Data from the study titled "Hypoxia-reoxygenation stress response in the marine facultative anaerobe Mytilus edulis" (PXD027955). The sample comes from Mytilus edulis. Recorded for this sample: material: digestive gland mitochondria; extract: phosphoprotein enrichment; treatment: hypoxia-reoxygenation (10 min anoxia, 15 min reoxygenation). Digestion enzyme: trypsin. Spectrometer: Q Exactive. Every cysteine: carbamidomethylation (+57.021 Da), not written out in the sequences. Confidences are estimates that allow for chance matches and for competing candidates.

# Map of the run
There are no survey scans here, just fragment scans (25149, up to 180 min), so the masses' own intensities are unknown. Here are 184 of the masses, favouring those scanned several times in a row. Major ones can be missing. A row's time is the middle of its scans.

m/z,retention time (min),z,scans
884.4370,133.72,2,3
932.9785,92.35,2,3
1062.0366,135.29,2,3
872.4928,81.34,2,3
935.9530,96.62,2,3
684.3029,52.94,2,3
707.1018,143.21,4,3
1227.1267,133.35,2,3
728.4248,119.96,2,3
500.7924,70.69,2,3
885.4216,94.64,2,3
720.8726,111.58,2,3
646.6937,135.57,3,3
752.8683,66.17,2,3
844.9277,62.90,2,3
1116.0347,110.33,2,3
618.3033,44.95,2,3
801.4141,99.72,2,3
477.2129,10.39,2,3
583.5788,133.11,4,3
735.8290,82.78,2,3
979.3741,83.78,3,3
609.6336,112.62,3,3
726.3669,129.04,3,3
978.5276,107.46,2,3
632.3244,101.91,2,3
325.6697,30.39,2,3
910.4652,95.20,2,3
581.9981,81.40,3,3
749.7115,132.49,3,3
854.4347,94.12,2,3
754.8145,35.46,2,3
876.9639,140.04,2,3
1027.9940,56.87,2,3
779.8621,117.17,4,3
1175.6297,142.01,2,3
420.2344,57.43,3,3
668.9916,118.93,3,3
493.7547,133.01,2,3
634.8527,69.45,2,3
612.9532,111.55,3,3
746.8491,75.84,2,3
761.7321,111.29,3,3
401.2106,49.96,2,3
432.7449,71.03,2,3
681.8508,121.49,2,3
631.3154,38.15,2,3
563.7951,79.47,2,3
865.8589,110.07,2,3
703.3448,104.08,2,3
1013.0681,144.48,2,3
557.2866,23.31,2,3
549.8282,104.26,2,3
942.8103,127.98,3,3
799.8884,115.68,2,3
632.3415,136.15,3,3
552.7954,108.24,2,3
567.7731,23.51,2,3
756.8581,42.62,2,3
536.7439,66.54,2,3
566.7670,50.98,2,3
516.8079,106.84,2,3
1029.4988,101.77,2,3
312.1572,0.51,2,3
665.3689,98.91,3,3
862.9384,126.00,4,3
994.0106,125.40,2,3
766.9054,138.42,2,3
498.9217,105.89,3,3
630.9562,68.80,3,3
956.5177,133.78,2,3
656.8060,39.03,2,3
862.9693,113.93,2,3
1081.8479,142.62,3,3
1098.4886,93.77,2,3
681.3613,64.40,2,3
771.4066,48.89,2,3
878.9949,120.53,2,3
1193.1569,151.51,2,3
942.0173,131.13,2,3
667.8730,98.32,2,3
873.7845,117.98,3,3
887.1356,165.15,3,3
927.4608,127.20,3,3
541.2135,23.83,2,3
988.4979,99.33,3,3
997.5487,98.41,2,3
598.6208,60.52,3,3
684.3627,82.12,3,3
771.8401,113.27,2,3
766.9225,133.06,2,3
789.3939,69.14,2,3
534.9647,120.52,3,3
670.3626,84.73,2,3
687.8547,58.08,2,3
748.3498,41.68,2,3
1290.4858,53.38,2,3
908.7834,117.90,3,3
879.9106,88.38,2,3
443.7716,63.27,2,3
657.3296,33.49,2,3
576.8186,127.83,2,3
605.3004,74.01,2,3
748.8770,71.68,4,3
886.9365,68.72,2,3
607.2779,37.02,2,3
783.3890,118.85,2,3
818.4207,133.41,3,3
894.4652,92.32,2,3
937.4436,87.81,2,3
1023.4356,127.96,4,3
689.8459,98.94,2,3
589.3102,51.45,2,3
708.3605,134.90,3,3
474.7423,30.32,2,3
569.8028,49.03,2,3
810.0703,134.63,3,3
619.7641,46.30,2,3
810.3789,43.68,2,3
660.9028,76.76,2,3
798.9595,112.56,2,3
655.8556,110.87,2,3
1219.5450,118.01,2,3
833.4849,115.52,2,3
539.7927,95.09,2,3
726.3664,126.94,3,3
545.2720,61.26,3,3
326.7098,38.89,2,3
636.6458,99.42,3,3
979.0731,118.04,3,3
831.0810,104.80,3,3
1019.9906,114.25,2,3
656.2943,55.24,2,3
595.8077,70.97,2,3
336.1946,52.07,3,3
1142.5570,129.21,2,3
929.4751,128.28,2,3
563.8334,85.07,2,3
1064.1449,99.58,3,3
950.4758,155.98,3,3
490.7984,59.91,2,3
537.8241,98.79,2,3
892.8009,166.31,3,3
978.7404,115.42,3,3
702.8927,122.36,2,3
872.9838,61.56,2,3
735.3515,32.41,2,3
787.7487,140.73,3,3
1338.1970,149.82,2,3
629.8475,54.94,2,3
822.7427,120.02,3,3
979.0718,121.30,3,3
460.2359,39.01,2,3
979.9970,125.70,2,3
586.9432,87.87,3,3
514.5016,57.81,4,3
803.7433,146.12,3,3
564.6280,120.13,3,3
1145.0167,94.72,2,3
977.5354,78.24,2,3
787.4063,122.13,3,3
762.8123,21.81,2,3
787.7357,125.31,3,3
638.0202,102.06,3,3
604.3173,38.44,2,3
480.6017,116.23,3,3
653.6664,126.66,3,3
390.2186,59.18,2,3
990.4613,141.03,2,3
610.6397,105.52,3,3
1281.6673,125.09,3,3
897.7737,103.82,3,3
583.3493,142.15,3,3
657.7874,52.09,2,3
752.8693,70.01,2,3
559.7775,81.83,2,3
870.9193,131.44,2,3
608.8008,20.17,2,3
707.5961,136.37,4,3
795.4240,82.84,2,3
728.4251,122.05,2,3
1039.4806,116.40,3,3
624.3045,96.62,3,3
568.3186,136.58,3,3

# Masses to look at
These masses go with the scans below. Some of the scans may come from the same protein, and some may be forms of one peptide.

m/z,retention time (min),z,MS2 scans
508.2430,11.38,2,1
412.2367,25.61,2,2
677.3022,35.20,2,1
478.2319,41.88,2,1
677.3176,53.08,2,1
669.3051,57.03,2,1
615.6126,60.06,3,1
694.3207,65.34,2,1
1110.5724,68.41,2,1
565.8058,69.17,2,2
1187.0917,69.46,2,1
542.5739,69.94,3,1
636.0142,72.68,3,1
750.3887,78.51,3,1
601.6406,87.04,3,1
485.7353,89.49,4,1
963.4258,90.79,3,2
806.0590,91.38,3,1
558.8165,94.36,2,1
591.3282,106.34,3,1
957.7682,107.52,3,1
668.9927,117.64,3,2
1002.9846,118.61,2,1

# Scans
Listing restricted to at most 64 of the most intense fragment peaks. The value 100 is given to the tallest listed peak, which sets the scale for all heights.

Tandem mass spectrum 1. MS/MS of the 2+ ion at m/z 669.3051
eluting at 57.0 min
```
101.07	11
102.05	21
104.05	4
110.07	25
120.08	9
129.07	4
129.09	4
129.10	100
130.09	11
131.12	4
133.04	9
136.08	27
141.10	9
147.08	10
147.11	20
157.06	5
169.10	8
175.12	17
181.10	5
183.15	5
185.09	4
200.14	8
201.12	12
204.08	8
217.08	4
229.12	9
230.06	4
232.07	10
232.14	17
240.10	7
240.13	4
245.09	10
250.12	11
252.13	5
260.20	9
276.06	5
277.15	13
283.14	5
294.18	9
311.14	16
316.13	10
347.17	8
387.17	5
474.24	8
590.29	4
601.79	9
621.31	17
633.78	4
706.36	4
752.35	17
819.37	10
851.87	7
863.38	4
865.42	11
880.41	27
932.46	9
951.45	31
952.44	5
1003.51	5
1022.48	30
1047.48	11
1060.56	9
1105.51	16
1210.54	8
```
Interpretation: APM(+15.99)AAQMFGNAGR 0.99
Peaks accounted for:
immonium Q: 101.07
immonium M: 104.05
immonium F: 120.08
a2: 141.10
b2: 169.10
y1: 175.12
y2: 232.14
b3-CH4SO: 252.13
b3: 316.13
b4: 387.17
y5: 474.24
y12-CH4SO^2: 601.79
y6: 621.31
y12^2: 633.78
y7: 752.35
y8-NH3: 863.38
y8: 880.41
y9: 951.45
y10: 1022.48
y11-CH4SO: 1105.51

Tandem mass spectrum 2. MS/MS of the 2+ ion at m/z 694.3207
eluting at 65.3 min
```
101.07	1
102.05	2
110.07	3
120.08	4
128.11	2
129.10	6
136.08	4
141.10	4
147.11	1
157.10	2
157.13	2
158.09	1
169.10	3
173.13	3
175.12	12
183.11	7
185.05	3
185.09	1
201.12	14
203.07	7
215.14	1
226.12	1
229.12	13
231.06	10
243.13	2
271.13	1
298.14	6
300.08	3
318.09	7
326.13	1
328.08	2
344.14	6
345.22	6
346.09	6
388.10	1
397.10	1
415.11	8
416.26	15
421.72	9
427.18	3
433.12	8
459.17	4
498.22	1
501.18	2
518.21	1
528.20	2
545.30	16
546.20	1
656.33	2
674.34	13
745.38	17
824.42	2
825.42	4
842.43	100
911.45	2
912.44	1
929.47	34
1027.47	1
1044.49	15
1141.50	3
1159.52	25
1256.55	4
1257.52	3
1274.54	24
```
Interpretation: IDDDSPAEEAGLR 0.99
Peaks accounted for:
immonium E: 102.05
internal PA-CO: 141.10
internal SP-CO: 157.10
y1-NH3: 158.09
internal PA: 169.10
y1: 175.12
internal DS-H2O: 185.05
internal SP: 185.09
a2: 201.12
internal DS: 203.07
b2: 229.12
internal DD: 231.06
internal PAE: 298.14
internal DDS-H2O: 300.08
internal DDS: 318.09
b3-H2O: 326.13
b3: 344.14
y3: 345.22
internal DDD: 346.09
y4: 416.26
y8^2: 421.72
internal PAEE: 427.18
internal DDDS: 433.12
b4: 459.17
internal PAEEA: 498.22
a5: 518.21
b5-H2O: 528.20
y5: 545.30
b5: 546.20
y6-H2O: 656.33
y6: 674.34
y7: 745.38
y8-H2O: 824.42
y8: 842.43
y9-H2O: 911.45
y9-NH3: 912.44
y9: 929.47
y10-NH3: 1027.47
y10: 1044.49
y11: 1159.52
y12-NH3: 1257.52
y12: 1274.54

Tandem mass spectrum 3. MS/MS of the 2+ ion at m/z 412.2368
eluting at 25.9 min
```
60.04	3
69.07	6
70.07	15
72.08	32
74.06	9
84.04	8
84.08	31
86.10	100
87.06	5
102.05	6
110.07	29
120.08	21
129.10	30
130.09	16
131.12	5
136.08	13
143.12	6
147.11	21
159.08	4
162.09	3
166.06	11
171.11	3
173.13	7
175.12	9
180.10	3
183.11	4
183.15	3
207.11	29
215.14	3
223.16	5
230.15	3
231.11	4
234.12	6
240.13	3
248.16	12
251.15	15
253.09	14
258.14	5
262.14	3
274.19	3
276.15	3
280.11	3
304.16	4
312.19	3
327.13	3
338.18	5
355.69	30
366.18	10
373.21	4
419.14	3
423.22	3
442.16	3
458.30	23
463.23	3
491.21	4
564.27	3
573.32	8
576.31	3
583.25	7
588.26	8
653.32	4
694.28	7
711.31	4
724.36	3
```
Interpretation: IHDPLTK 0.99
Peaks accounted for:
immonium P: 70.07
immonium T: 74.06
immonium K-NH3: 84.08
immonium L/I: 86.10
immonium H: 110.07
y1-H2O: 129.10
y1-NH3: 130.09
y1: 147.11
internal LT: 215.14
a2: 223.16
y2-H2O: 230.15
y2: 248.16
b2: 251.15
internal HD: 253.09
a3: 338.18
y6^2: 355.69
b3: 366.18
y4: 458.30
b4: 463.23
y5: 573.32
b5: 576.31

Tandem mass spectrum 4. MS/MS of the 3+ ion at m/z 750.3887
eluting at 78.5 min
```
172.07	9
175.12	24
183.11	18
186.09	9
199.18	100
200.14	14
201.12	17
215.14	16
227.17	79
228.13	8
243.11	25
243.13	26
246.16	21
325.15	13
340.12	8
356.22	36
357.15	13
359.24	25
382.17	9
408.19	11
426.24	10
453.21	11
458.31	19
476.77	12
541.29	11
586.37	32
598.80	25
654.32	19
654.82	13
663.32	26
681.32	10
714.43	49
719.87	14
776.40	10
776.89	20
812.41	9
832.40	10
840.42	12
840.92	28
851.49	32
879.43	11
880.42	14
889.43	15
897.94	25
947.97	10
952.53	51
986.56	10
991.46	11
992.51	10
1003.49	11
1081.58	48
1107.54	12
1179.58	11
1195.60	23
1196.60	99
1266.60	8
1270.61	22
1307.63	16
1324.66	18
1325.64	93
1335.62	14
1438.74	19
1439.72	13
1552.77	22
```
Interpretation: ILEVNGANIEN(+0.98)ETHQQVIAR 0.99
Peaks accounted for:
internal NG: 172.07
y1: 175.12
internal AN: 186.09
a2: 199.18
internal NI-CO: 200.14
internal LE-CO: 215.14
b2: 227.17
internal NI: 228.13
internal NGA: 243.11
internal LE: 243.13
y2: 246.16
b3: 356.22
internal NGAN: 357.15
y3: 359.24
y7^2: 426.24
y4: 458.31
y8^2: 476.77
y9^2: 541.29
y5: 586.37
y10^2: 598.80
y11-H2O^2: 654.32
y11-NH3^2: 654.82
y11^2: 663.32
y6: 714.43
y12^2: 719.87
y13^2: 776.89
y14^2: 812.41
b15^2: 832.40
y15^2: 840.92
y7: 851.49
y16-NH3^2: 889.43
y16^2: 897.94
y8: 952.53
y18-NH3^2: 1003.49
y9: 1081.58
y10-NH3: 1179.58
y10: 1196.60
y11-H2O: 1307.63
y11: 1325.64
y12: 1438.74
y13: 1552.77

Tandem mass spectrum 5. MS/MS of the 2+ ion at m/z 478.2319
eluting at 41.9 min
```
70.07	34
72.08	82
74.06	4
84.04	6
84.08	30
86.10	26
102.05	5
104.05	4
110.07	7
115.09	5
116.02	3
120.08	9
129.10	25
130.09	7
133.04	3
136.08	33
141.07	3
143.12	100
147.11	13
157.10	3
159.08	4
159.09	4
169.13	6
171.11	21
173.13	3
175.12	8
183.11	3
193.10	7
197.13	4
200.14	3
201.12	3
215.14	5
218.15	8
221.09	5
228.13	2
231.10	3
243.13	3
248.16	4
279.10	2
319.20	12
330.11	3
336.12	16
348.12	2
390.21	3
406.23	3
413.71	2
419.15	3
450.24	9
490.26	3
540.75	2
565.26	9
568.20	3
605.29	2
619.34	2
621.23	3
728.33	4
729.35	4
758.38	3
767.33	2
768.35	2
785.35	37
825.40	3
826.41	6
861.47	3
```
Interpretation: AVGYDMTAK 0.99
Peaks accounted for:
immonium V: 72.08
immonium T: 74.06
immonium K-NH3: 84.08
immonium M: 104.05
y1-H2O: 129.10
y1-NH3: 130.09
immonium Y: 136.08
a2: 143.12
y1: 147.11
internal VG: 157.10
b2: 171.11
internal GY-CO: 193.10
a3: 200.14
y2-NH3: 201.12
y2: 218.15
internal GY: 221.09
b3: 228.13
internal YD: 279.10
y3: 319.20
internal DMT-H2O: 330.11
internal GYD: 336.12
internal DMT: 348.12
internal DMTA: 419.15
y4: 450.24
y5: 565.26
y7-H2O: 767.33
y7: 785.35

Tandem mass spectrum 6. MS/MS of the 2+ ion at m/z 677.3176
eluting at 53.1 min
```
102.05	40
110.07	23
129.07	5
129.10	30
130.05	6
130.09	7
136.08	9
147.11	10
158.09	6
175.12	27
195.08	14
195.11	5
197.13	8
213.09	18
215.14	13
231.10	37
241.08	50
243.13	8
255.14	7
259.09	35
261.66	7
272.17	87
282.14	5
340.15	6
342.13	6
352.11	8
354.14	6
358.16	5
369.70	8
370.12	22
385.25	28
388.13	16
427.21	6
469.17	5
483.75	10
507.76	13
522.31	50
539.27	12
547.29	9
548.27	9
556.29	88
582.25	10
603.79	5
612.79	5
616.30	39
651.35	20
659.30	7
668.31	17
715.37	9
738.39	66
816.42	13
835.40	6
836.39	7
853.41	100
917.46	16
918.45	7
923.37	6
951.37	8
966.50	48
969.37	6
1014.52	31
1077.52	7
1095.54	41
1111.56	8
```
Interpretation: EEELDSEHLPR 0.99
Peaks accounted for:
a1: 102.05
immonium H: 110.07
y1-NH3: 158.09
y1: 175.12
internal EL-CO: 215.14
a2: 231.10
b2-H2O: 241.08
internal EL: 243.13
y2-NH3: 255.14
b2: 259.09
y2: 272.17
internal ELD-H2O: 340.15
internal SEH: 354.14
internal ELD: 358.16
y6^2: 369.70
b3-H2O: 370.12
y3: 385.25
b3: 388.13
y7^2: 427.21
internal DSEH: 469.17
y8^2: 483.75
y4: 522.31
y9-H2O^2: 539.27
y9^2: 548.27
y10-H2O^2: 603.79
y10^2: 612.79
y5: 651.35
precursor-H2O^2: 668.31
y6: 738.39
y7-H2O: 835.40
y7-NH3: 836.39
y7: 853.41
b8-H2O: 951.37
y8: 966.50
b8: 969.37
y9-H2O: 1077.52
y9: 1095.54

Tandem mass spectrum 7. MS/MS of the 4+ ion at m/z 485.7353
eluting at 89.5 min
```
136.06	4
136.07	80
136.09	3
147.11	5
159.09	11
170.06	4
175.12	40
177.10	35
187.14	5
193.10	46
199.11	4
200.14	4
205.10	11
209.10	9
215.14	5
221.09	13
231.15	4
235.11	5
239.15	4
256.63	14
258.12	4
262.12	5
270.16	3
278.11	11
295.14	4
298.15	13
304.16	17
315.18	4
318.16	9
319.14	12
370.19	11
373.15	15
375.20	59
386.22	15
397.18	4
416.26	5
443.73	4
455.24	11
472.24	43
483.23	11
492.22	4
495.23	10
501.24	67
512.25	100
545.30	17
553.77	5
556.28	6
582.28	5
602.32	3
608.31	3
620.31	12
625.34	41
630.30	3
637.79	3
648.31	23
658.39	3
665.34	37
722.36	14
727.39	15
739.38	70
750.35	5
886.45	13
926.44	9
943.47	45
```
Interpretation: KWADFQGYGFNLHAER with an M+1 precursor 0.95
Peaks accounted for:
immonium Y: 136.07
immonium W: 159.09
y1: 175.12
internal GF-CO: 177.10
internal GY-CO: 193.10
internal GF: 205.10
internal HA: 209.10
internal GY: 221.09
y4^2: 256.63
internal WA: 258.12
internal FN: 262.12
internal GYG: 278.11
b2-NH3: 298.15
y2: 304.16
b2: 315.18
internal GFN: 319.14
y6^2: 370.19
internal WAD: 373.15
y3: 375.20
b3: 386.22
y7^2: 443.73
y8^2: 472.24
b4-H2O: 483.23
y4-NH3: 495.23
b4: 501.24
y4: 512.25
y9^2: 553.77
y10^2: 582.28
y5-NH3: 608.31
a5: 620.31
y5: 625.34
b5-H2O: 630.30
y11-NH3^2: 637.79
b5: 648.31
y6-NH3: 722.36
y6: 739.38
y7: 886.45
y8-NH3: 926.44
y8: 943.47

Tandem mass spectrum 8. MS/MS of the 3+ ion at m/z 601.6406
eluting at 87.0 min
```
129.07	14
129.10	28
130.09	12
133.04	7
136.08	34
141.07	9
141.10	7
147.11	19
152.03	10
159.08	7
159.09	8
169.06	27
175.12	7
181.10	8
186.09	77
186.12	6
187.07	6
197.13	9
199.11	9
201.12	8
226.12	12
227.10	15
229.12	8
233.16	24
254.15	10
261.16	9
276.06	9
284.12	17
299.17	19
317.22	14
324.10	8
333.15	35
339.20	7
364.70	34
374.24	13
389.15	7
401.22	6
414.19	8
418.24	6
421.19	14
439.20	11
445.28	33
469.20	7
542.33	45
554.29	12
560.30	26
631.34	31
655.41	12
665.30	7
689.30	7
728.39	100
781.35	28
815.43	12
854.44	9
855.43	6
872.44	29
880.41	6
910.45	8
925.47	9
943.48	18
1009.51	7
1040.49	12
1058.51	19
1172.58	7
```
Interpretation: GQFIGQIDAGSPADAGGLK with an M+1 precursor 0.98
Peaks accounted for:
internal AG: 129.07
y1-H2O: 129.10
y1-NH3: 130.09
y1: 147.11
internal DA-CO: 159.08
b2-NH3: 169.06
b2: 186.09
internal DA: 187.07
internal ID-CO: 201.12
internal ID: 229.12
internal FI-CO: 233.16
internal FI: 261.16
internal PAD: 284.12
internal IGQ: 299.17
y3: 317.22
b3: 333.15
y8^2: 364.70
y4: 374.24
internal GQID: 414.19
y5: 445.28
internal PADAGG: 469.20
y6: 560.30
y7: 631.34
y8: 728.39
y9: 815.43
y10: 872.44
y11-H2O: 925.47
y11: 943.48
y12-H2O: 1040.49
y12: 1058.51

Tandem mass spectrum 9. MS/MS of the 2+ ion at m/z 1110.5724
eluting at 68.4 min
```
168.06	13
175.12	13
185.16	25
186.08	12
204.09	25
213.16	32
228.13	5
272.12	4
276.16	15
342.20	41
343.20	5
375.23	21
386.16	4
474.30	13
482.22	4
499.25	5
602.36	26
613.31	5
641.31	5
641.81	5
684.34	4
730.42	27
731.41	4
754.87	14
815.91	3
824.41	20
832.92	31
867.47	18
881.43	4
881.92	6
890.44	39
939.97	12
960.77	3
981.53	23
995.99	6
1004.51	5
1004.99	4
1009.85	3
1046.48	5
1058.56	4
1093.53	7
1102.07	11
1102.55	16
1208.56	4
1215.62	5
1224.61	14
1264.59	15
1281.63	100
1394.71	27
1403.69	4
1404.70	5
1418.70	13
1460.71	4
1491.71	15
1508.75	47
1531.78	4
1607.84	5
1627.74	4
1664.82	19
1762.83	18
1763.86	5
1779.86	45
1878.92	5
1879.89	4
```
Interpretation: IVEVN(+0.98)GVNIGNENHQQVVTR 0.99
Peaks accounted for:
y1: 175.12
a2: 185.16
b2: 213.16
internal NI: 228.13
internal VN(+0.98)G: 272.12
y2: 276.16
b3: 342.20
y3: 375.23
internal N(+0.98)GVN: 386.16
y4: 474.30
y5: 602.36
b6: 613.31
y11^2: 641.31
y11^2 iso1: 641.81
y6: 730.42
y13^2: 754.87
y15-NH3^2: 824.41
y15^2: 832.92
y7: 867.47
y16-H2O^2: 881.43
y16-NH3^2: 881.92
y16^2: 890.44
y17^2: 939.97
y8: 981.53
y18-NH3^2: 995.99
y9-NH3: 1093.53
precursor-NH3^2: 1102.07
y10: 1224.61
y11-NH3: 1264.59
y11: 1281.63
y12: 1394.71
y13-NH3: 1491.71
y13: 1508.75
y15: 1664.82
y16-NH3: 1762.83
y16: 1779.86
y17: 1878.92

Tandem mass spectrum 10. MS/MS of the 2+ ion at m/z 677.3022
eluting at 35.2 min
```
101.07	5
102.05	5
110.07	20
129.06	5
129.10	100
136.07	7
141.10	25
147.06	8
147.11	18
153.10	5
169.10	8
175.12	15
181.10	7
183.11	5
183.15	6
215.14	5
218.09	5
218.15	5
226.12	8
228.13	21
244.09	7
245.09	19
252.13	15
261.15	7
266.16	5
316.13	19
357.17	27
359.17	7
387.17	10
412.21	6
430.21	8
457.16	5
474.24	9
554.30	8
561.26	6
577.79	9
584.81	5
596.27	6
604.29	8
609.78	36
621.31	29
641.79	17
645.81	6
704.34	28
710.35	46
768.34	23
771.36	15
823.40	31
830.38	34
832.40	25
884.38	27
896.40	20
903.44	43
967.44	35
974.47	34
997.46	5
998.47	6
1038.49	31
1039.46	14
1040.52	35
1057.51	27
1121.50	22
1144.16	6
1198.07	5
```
Relative to scan 1, the neutral mass is about 15.99 Da heavier. The peaks in common include that scan's b2, b3, b4, y1, y5 and y6. Moved by the same mass, divided by the ion's charge: that scan's y7 to 768.34, y8 to 896.40, y9 to 967.44, y12^2 to 641.79.
Interpretation: APM(+15.99)AAQM(+15.99)FGNAGR 0.99
Peaks accounted for:
immonium Q: 101.07
a2: 141.10
b2: 169.10
y1: 175.12
b3-CH4SO: 252.13
b3: 316.13
a4: 359.17
b4: 387.17
y5: 474.24
y12-CH4SO^2: 609.78
y6: 621.31
y12^2: 641.79
y7-CH4SO: 704.34
y7: 768.34
y8-CH4SO: 832.40
y8: 896.40
y9-CH4SO: 903.44
y9: 967.44
y10-CH4SO: 974.47
y11-CH4SO: 1121.50

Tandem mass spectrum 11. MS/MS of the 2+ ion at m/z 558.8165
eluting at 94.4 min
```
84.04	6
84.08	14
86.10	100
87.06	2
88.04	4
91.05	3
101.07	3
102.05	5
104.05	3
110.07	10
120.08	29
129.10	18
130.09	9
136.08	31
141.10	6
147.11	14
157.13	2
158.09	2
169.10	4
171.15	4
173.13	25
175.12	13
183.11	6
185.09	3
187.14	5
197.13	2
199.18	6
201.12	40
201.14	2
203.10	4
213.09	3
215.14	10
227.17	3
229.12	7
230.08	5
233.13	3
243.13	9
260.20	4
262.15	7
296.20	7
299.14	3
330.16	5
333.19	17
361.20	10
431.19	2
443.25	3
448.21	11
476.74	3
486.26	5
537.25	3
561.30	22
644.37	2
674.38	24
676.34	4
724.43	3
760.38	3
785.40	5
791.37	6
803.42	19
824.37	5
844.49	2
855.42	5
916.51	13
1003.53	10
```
Interpretation: LSLEIIDASR 0.99
Peaks accounted for:
immonium E-H2O: 84.04
immonium L/I: 86.10
immonium D: 88.04
immonium E: 102.05
y1-NH3: 158.09
a2: 173.13
y1: 175.12
b2-H2O: 183.11
internal II-CO: 199.18
b2: 201.12
internal LE-CO: 215.14
internal II: 227.17
internal ID: 229.12
internal LE: 243.13
y2: 262.15
b3-H2O: 296.20
internal SLE: 330.16
y3: 333.19
y4-NH3: 431.19
b4: 443.25
y4: 448.21
y5: 561.30
y6: 674.38
y7: 803.42
y8: 916.51
y9: 1003.53

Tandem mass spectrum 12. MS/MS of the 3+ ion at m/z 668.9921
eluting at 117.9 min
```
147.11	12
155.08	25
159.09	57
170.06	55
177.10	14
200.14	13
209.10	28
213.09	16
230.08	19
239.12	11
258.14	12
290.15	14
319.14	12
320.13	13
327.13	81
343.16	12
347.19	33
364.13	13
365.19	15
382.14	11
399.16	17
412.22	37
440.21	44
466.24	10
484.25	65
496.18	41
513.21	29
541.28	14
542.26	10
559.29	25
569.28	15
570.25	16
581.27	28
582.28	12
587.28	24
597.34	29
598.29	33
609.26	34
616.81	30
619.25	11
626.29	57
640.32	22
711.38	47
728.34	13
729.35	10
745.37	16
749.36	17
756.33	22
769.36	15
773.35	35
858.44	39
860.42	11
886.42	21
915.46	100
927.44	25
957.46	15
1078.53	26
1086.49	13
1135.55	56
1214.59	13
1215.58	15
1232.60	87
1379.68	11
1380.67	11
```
Interpretation: WPDNIFPGYGFNLHAEK 0.99
Peaks accounted for:
y1: 147.11
internal PG: 155.08
immonium W: 159.09
internal HA: 209.10
internal PD: 213.09
internal DN: 230.08
y2-H2O: 258.14
internal GFN: 319.14
internal PDN: 327.13
internal DNI: 343.16
y3: 347.19
internal NLH: 365.19
b3: 399.16
internal PDNI: 440.21
y4-H2O: 466.24
y4: 484.25
b4-NH3: 496.18
b4: 513.21
internal PDNIF: 587.28
y5: 597.34
b5-NH3: 609.26
y11^2: 616.81
b5: 626.29
y6: 711.38
a6: 745.37
b6-NH3: 756.33
b6: 773.35
y7: 858.44
y8: 915.46
b8: 927.44
y9: 1078.53
y10: 1135.55
y11-H2O: 1214.59
y11-NH3: 1215.58
y11: 1232.60
y12: 1379.68
y12 iso1: 1380.67

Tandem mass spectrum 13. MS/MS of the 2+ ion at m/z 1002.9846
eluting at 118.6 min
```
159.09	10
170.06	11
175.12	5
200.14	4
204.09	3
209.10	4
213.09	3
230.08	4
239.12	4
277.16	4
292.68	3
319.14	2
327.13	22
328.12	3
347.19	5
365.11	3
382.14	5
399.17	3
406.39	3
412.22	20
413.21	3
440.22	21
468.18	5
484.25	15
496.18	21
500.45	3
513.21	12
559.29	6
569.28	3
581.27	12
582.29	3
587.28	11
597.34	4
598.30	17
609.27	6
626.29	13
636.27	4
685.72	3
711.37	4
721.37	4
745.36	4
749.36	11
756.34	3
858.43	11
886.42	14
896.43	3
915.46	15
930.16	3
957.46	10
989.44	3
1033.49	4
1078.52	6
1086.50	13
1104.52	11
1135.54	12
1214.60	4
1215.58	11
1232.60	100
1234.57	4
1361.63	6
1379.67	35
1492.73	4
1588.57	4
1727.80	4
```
Same neutral mass as scan 12, at another charge. Shared peaks include scan 12's y5, y6, y7, y8, y9, y10, y11 and y12.
Interpretation: WPDNIFPGYGFNLHAEK 0.99
Peaks accounted for:
immonium W: 159.09
internal HA: 209.10
internal PD: 213.09
internal DN: 230.08
internal GFN: 319.14
internal PDN: 327.13
y3: 347.19
b3: 399.17
y4: 484.25
b4-NH3: 496.18
b4: 513.21
internal PDNIF: 587.28
y5: 597.34
a5: 598.30
b5-NH3: 609.27
b5: 626.29
y6: 711.37
b6-NH3: 756.34
y7: 858.43
y8: 915.46
y9: 1078.52
y10: 1135.54
y11-H2O: 1214.60
y11-NH3: 1215.58
y11: 1232.60
y12-H2O: 1361.63
y12: 1379.67
y13: 1492.73

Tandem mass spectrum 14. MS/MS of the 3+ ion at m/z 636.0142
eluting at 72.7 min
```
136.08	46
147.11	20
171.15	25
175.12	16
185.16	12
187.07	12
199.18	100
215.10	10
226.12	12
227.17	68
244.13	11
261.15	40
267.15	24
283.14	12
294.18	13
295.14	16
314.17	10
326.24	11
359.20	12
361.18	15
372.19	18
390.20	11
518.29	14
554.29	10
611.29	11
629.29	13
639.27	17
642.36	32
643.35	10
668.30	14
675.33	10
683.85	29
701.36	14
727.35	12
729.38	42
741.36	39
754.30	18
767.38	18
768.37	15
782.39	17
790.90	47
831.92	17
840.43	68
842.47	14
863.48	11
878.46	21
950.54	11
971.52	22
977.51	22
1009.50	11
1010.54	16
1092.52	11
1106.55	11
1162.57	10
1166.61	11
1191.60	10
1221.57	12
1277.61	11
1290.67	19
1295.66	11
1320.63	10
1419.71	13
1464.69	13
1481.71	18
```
Interpretation: LLVVDAETDRIYKENK 0.99
Peaks accounted for:
immonium Y: 136.08
y1: 147.11
internal DA: 187.07
a2: 199.18
internal VD: 215.10
b2: 227.17
y2-NH3: 244.13
y2: 261.15
internal VVD: 314.17
b3: 326.24
y3-H2O: 372.19
y3: 390.20
y4: 518.29
y11-NH3^2: 675.33
y11^2: 683.85
y12^2: 741.36
y13-NH3^2: 782.39
y13^2: 790.90
y14-NH3^2: 831.92
y14^2: 840.43
y7: 950.54
y9: 1166.61
y10: 1295.66
y12-NH3: 1464.69
y12: 1481.71

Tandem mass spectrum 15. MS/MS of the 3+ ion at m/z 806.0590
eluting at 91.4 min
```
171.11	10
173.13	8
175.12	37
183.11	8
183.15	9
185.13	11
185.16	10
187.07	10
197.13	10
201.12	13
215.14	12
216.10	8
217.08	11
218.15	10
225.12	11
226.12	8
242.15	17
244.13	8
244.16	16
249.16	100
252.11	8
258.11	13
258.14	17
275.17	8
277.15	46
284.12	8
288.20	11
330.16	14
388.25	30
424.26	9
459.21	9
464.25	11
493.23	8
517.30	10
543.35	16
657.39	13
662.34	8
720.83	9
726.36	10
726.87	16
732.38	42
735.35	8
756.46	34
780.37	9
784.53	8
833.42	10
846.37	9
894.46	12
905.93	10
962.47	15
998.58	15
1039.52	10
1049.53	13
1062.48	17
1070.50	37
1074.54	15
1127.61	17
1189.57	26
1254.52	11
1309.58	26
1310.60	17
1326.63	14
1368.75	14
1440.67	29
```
Interpretation: YLTDLEQINHDENVSQELQK 0.99
Peaks accounted for:
internal LT-H2O: 197.13
internal LT: 215.14
internal SQ: 216.10
internal TD: 217.08
internal QI: 242.15
a2: 249.16
internal NH: 252.11
internal EQ: 258.11
y2-NH3: 258.14
y2: 275.17
b2: 277.15
internal LTD: 330.16
y3: 388.25
internal TDLE: 459.21
y8-H2O^2: 464.25
b4: 493.23
y4: 517.30
y12^2: 720.83
y6: 732.38
b6: 735.35
y15^2: 905.93
y16^2: 962.47
b18-H2O^2: 1062.48
y18^2: 1070.50
y9: 1074.54
y10: 1189.57
y11: 1326.63
y12: 1440.67

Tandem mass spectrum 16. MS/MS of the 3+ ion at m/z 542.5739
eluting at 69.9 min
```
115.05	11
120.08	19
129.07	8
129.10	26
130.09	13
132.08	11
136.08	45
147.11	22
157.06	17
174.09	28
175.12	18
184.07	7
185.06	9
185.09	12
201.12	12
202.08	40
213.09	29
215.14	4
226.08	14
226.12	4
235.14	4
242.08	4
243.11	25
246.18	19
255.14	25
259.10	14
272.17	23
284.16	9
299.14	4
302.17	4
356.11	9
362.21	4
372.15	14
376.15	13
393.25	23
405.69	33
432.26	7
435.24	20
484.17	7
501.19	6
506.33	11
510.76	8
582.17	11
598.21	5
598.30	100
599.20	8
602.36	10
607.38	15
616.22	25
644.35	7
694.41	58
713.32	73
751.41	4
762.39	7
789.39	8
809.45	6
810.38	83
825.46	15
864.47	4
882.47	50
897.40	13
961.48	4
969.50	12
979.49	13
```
Interpretation: NQEEDISPDYYPR 0.99
Peaks accounted for:
immonium Y: 136.08
y1: 175.12
internal SP: 185.09
internal IS: 201.12
internal PD: 213.09
b2-NH3: 226.08
b2: 243.11
y2-NH3: 255.14
y2: 272.17
b3: 372.15
internal PDY: 376.15
y6^2: 405.69
y3: 435.24
b4-NH3: 484.17
b4: 501.19
b5-H2O: 598.21
y4: 598.30
b5-NH3: 599.20
b5: 616.22
y5: 713.32
y6: 810.38
y7: 897.40

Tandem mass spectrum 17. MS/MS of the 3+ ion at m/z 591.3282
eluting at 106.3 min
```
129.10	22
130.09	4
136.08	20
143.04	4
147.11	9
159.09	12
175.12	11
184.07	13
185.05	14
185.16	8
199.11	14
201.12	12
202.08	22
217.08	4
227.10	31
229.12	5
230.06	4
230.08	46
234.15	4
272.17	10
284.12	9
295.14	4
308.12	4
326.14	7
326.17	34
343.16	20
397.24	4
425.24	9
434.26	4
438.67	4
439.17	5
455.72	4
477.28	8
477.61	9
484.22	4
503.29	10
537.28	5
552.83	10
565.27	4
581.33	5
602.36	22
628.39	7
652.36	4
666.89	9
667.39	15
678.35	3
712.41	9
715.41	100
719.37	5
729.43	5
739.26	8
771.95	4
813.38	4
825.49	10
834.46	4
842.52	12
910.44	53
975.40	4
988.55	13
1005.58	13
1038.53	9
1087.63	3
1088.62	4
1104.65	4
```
Interpretation: NDLPEVVYLTSIRPR 0.99
Peaks accounted for:
immonium Y: 136.08
y1: 175.12
internal PE-CO: 199.11
internal SI: 201.12
a2: 202.08
internal PE: 227.10
internal DL: 229.12
b2: 230.08
y2: 272.17
b3-NH3: 326.14
internal DLP: 326.17
b3: 343.16
internal PEVV: 425.24
y12^3: 477.28
y12^3 iso1: 477.61
y8^2: 503.29
y9^2: 552.83
y10^2: 602.36
y5: 628.39
y11^2: 666.89
y6-NH3: 712.41
y12^2: 715.41
y6: 729.43
y13^2: 771.95
y7-NH3: 825.49
y7: 842.52
y8-NH3: 988.55
y8: 1005.58
y9-NH3: 1087.63
y9-NH3 iso1: 1088.62
y9: 1104.65

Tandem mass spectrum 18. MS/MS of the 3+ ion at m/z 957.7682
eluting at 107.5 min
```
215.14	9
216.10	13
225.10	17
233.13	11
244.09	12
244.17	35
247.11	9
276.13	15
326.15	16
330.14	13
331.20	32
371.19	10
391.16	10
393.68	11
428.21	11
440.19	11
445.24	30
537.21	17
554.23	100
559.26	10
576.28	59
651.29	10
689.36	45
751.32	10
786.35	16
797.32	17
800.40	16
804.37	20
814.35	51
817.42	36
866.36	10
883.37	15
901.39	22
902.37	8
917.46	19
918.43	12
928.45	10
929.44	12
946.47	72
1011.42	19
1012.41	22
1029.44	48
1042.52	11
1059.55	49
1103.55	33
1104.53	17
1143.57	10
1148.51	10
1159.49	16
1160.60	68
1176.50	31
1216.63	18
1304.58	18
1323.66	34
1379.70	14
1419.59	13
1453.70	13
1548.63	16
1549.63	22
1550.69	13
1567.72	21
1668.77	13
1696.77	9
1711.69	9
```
Interpretation: HSTNNPYSQFQDEYTLEQIMNSPK 0.99
Peaks accounted for:
internal TL: 215.14
internal TN: 216.10
b2: 225.10
internal QD: 244.09
y2: 244.17
internal QF: 276.13
b3: 326.15
internal TNN: 330.14
y3: 331.20
internal LEQ: 371.19
internal FQD: 391.16
y4-NH3: 428.21
b4: 440.19
y4: 445.24
b5-NH3: 537.21
b5: 554.23
y5-NH3: 559.26
y5: 576.28
b6: 651.29
y6: 689.36
a7: 786.35
b7-NH3: 797.32
y7-NH3: 800.40
b7: 814.35
y7: 817.42
b8-H2O: 883.37
b8: 901.39
y8-H2O: 928.45
y8-NH3: 929.44
y8: 946.47
b9-H2O: 1011.42
b9-NH3: 1012.41
b9: 1029.44
y9-NH3: 1042.52
y9: 1059.55
y10-NH3: 1143.57
b19^2: 1148.51
b10-NH3: 1159.49
y10: 1160.60
b10: 1176.50
b11: 1304.58
y11: 1323.66
b12: 1419.59
b13: 1548.63
b13 iso1: 1549.63
y13-NH3: 1550.69
y13: 1567.72
b14: 1711.69

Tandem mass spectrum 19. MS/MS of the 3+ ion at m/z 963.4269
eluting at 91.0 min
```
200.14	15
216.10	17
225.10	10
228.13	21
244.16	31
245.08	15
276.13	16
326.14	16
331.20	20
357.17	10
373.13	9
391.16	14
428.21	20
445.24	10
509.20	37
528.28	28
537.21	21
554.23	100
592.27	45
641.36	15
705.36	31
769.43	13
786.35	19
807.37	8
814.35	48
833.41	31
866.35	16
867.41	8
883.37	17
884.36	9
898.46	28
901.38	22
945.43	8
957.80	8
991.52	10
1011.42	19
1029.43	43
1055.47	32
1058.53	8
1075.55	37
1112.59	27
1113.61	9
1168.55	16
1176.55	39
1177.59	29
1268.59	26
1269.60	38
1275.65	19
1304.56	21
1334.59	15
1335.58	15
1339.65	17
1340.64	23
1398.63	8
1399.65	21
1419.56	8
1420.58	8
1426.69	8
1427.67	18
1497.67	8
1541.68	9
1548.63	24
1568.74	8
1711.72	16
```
Interpretation: HSTNNPYSQFQDEYTLEQIM(+15.99)NSPK with an M+1 precursor 0.50 or HSTNNPYSQFQ(+0.98)DEYTLEQIM(+15.99)NSPK 0.10
Peaks accounted for, taking the likeliest candidate:
internal TN: 216.10
b2: 225.10
y2: 244.16
internal DE: 245.08
internal QF: 276.13
b3: 326.14
y3: 331.20
internal QDE: 373.13
internal FQD: 391.16
y4-NH3: 428.21
y4: 445.24
y5-CH4SO: 528.28
b5-NH3: 537.21
b5: 554.23
y5: 592.27
y6-CH4SO: 641.36
y6: 705.36
a7: 786.35
b7: 814.35
y7: 833.41
b8-H2O: 883.37
b8-NH3: 884.36
y8-CH4SO: 898.46
b8: 901.38
y8-NH3: 945.43
b9-H2O: 1011.42
b9: 1029.43
y9-NH3: 1058.53
y9: 1075.55
y10-CH4SO: 1112.59
y11-CH4SO: 1275.65
b11: 1304.56
y11: 1339.65
b13: 1548.63

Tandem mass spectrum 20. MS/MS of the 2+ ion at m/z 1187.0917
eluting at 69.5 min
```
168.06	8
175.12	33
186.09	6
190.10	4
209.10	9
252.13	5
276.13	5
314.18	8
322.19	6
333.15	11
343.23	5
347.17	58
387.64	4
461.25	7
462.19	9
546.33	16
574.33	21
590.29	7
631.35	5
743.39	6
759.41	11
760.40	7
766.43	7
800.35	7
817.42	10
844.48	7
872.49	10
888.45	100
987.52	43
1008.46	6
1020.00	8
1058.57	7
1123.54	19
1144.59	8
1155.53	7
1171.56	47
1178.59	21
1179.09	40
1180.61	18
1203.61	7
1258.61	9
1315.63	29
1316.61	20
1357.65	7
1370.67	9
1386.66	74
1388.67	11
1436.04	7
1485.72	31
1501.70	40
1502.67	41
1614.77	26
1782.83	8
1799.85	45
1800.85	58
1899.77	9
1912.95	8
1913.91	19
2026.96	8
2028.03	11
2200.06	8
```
Interpretation: KGQFIGQIDAGSPADAGGLKDGDR 0.99
Peaks accounted for:
y1: 175.12
internal GQ: 186.09
internal QF: 276.13
b3: 314.18
internal GQF: 333.15
y3: 347.17
b4: 461.25
y4: 462.19
a5: 546.33
b5: 574.33
y5: 590.29
b6: 631.35
b7: 759.41
y7: 760.40
y8: 817.42
b8: 872.49
y9: 888.45
b9: 987.52
b10: 1058.57
y12: 1171.56
precursor-NH3^2: 1178.59
precursor-NH3^2 iso1: 1179.09
y13: 1258.61
y14: 1315.63
y15: 1386.66
b15: 1485.72
y16: 1501.70
y17: 1614.77
y19-NH3: 1782.83
y19: 1799.85
y19 iso1: 1800.85
y20: 1912.95

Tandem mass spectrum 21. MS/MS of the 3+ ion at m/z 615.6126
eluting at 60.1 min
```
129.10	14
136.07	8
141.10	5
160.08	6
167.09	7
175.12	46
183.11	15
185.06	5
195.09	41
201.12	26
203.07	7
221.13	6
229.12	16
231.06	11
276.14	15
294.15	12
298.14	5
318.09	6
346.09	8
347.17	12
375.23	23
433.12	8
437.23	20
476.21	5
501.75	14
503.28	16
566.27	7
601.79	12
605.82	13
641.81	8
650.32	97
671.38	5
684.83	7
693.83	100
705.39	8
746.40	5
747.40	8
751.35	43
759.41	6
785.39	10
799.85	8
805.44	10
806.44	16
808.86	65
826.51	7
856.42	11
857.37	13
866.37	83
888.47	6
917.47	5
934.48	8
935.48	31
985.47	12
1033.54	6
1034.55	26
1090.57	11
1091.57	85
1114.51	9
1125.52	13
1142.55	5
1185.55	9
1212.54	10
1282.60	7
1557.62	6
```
Against scan 2, this peptide measures about 457.19 Da heavier. The peaks in common include scan 2's b2 and y1. Moved by the same mass, divided by the ion's charge: that scan's y8^2 to 650.32 (y12^2 here).
Interpretation: IDDDSPAEEAGLREGDR 0.99
Peaks accounted for:
y1: 175.12
internal DS-H2O: 185.06
a2: 201.12
internal DS: 203.07
b2: 229.12
internal DD: 231.06
internal PAE: 298.14
internal DDS: 318.09
internal DDD: 346.09
y3: 347.17
internal DDDS: 433.12
y8^2: 437.23
y4: 476.21
y9^2: 501.75
y10^2: 566.27
y11^2: 601.79
y12-NH3^2: 641.81
y12^2: 650.32
y13-H2O^2: 684.83
y13^2: 693.83
y14^2: 751.35
y7-NH3: 785.39
y15-H2O^2: 799.85
y15^2: 808.86
y8-NH3: 856.42
y16-H2O^2: 857.37
y16^2: 866.37
y9-NH3: 985.47
y10-NH3: 1114.51
y11-NH3: 1185.55
y12-NH3: 1282.60

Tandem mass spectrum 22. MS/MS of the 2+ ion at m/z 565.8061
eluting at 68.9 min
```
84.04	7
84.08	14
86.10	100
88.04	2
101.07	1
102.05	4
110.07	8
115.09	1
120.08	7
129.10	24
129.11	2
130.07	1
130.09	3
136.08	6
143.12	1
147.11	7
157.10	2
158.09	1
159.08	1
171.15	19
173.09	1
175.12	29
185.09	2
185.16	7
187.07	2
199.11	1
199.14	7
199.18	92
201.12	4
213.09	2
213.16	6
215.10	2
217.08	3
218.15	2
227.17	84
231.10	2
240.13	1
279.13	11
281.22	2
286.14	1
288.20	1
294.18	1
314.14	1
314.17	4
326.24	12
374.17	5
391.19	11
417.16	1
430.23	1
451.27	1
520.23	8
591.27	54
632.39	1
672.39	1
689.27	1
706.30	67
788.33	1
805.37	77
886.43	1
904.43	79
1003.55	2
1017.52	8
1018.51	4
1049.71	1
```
Compared with scan 14, this peptide measures about 775.42 Da lighter. Shared peaks include that scan's b2 and b3. Shifted by that mass: that scan's y7 to 175.12 (y1 here), y9 to 391.19 (y3 here), y10 to 520.23 (y4 here), y12 to 706.30 (y6 here).
Interpretation: LLVVDAETDR 0.99
Peaks accounted for:
immonium E-H2O: 84.04
immonium L/I: 86.10
immonium D: 88.04
immonium E: 102.05
immonium R: 129.11
y1-NH3: 158.09
internal DA-CO: 159.08
internal VV-CO: 171.15
y1: 175.12
internal LV-CO: 185.16
internal DA: 187.07
internal VV: 199.14
a2: 199.18
internal ET-H2O: 213.09
internal LV: 213.16
internal VD: 215.10
internal TD: 217.08
b2: 227.17
internal ET: 231.10
internal VDA: 286.14
internal VVD: 314.17
b3: 326.24
y3-NH3: 374.17
y3: 391.19
internal DAET: 417.16
y4: 520.23
y5: 591.27
y6-NH3: 689.27
y6: 706.30
y7-NH3: 788.33
y7: 805.37
y8: 904.43
y9: 1017.52

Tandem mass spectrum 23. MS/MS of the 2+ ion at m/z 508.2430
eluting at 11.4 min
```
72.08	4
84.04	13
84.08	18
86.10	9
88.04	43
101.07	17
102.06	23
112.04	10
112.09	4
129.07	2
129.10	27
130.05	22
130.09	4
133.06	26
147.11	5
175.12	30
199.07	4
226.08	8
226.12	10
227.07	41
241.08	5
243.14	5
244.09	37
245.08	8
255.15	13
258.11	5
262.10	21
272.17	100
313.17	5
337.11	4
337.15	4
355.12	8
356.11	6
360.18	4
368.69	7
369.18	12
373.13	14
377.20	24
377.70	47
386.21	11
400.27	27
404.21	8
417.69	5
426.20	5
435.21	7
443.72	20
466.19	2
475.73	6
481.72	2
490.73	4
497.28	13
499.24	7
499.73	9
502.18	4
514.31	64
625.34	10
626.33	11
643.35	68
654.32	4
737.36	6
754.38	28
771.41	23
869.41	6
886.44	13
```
Interpretation: (+42.01)-SDQENKPR 0.99
Peaks accounted for:
immonium E-H2O: 84.04
immonium K-NH3: 84.08
immonium D: 88.04
immonium Q: 101.07
a1: 102.06
immonium R-NH3: 112.09
b1: 130.05
y1: 175.12
b2-H2O: 227.07
internal NK: 243.14
internal DQ: 244.09
b2: 245.08
y2-NH3: 255.15
internal QE: 258.11
y2: 272.17
y5-H2O^2: 313.17
b3-H2O: 355.12
b3-NH3: 356.11
b3: 373.13
y6-H2O^2: 377.20
y6-NH3^2: 377.70
y6^2: 386.21
y3: 400.27
y7-NH3^2: 435.21
y7^2: 443.72
y4-NH3: 497.28
precursor-H2O^2: 499.24
precursor-NH3^2: 499.73
b4: 502.18
y4: 514.31
y5-H2O: 625.34
y5-NH3: 626.33
y5: 643.35
y6-NH3: 754.38
y6: 771.41
y7-NH3: 869.41
y7: 886.44

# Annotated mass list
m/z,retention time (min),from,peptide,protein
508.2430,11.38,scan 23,(+42.01)-SDQENKPR,SLC9A3R1 (A0A8S3PUB7)
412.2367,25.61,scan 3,IHDPLTK,Sterol carrier protein 2 (A0A8S3TTA5)
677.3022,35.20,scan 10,APM(+15.99)AAQM(+15.99)FGNAGR,Sterol carrier protein 2 (A0A8S3TTA5)
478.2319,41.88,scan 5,AVGYDMTAK,Sterol carrier protein 2 (A0A8S3TTA5)
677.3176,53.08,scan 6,EEELDSEHLPR,SLC9A3R1 (A0A8S3PUB7)
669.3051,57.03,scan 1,APM(+15.99)AAQMFGNAGR,Sterol carrier protein 2 (A0A8S3TTA5)
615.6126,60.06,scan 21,IDDDSPAEEAGLREGDR,SLC9A3R1 (A0A8S3PUB7)
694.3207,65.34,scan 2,IDDDSPAEEAGLR,SLC9A3R1 (A0A8S3PUB7)
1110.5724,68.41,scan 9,IVEVN(+0.98)GVNIGNENHQQVVTR,SLC9A3R1 (A0A8S3PUB7)
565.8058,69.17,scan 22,LLVVDAETDR,SLC9A3R1 (A0A8S3PUB7)
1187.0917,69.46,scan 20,KGQFIGQIDAGSPADAGGLKDGDR,SLC9A3R1 (A0A8S3PUB7)
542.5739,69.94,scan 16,NQEEDISPDYYPR,SLC9A3R1 (A0A8S3PUB7)
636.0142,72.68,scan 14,LLVVDAETDRIYKENK,SLC9A3R1 (A0A8S3PUB7)
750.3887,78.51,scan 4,ILEVNGANIEN(+0.98)ETHQQVIAR,SLC9A3R1 (A0A8S3PUB7)
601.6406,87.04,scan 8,GQFIGQIDAGSPADAGGLK with an M+1 precursor,SLC9A3R1 (A0A8S3PUB7)
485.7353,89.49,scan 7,KWADFQGYGFNLHAER with an M+1 precursor,SLC9A3R1 (A0A8S3PUB7)
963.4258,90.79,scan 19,HSTNNPYSQFQDEYTLEQIM(+15.99)NSPK with an M+1 precursor (uncertain),"Sterol carrier protein 2 (A0A8S3TTA5), if the peptide is right"
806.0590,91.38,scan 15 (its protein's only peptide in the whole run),YLTDLEQINHDENVSQELQK,Ig-like domain-containing protein (A0A8S3VIC8) (rests on one peptide)
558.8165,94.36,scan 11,LSLEIIDASR,RP-S7 (A0A8S3QBM3)
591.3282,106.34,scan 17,NDLPEVVYLTSIRPR,SLC9A3R1 (A0A8S3PUB7)
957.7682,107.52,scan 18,HSTNNPYSQFQDEYTLEQIMNSPK,Sterol carrier protein 2 (A0A8S3TTA5)
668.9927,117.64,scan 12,WPDNIFPGYGFNLHAEK,SLC9A3R1 (A0A8S3PUB7)
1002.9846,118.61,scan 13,WPDNIFPGYGFNLHAEK,SLC9A3R1 (A0A8S3PUB7)

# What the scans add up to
- Scans 1, 3, 5, 10 and 18: 4 peptides of Sterol carrier protein 2 (MEDL_47350, A0A8S3TTA5). These scans cover residues 155-167, 190-220 and 274-282 of its 540 residues. Scan 19 may belong here too.
- Scans 2, 4, 6, 7, 8, 9, 12, 13, 14, 16, 17, 20, 21, 22 and 23: 14 peptides of SLC9A3R1 (MEDL_3036, A0A8S3PUB7). These scans cover residues 2-9, 16-32, 59-78, 88-103, 108-122, 186-196, 227-263, 323-335, 341-356 and 359-382 of its 531 residues.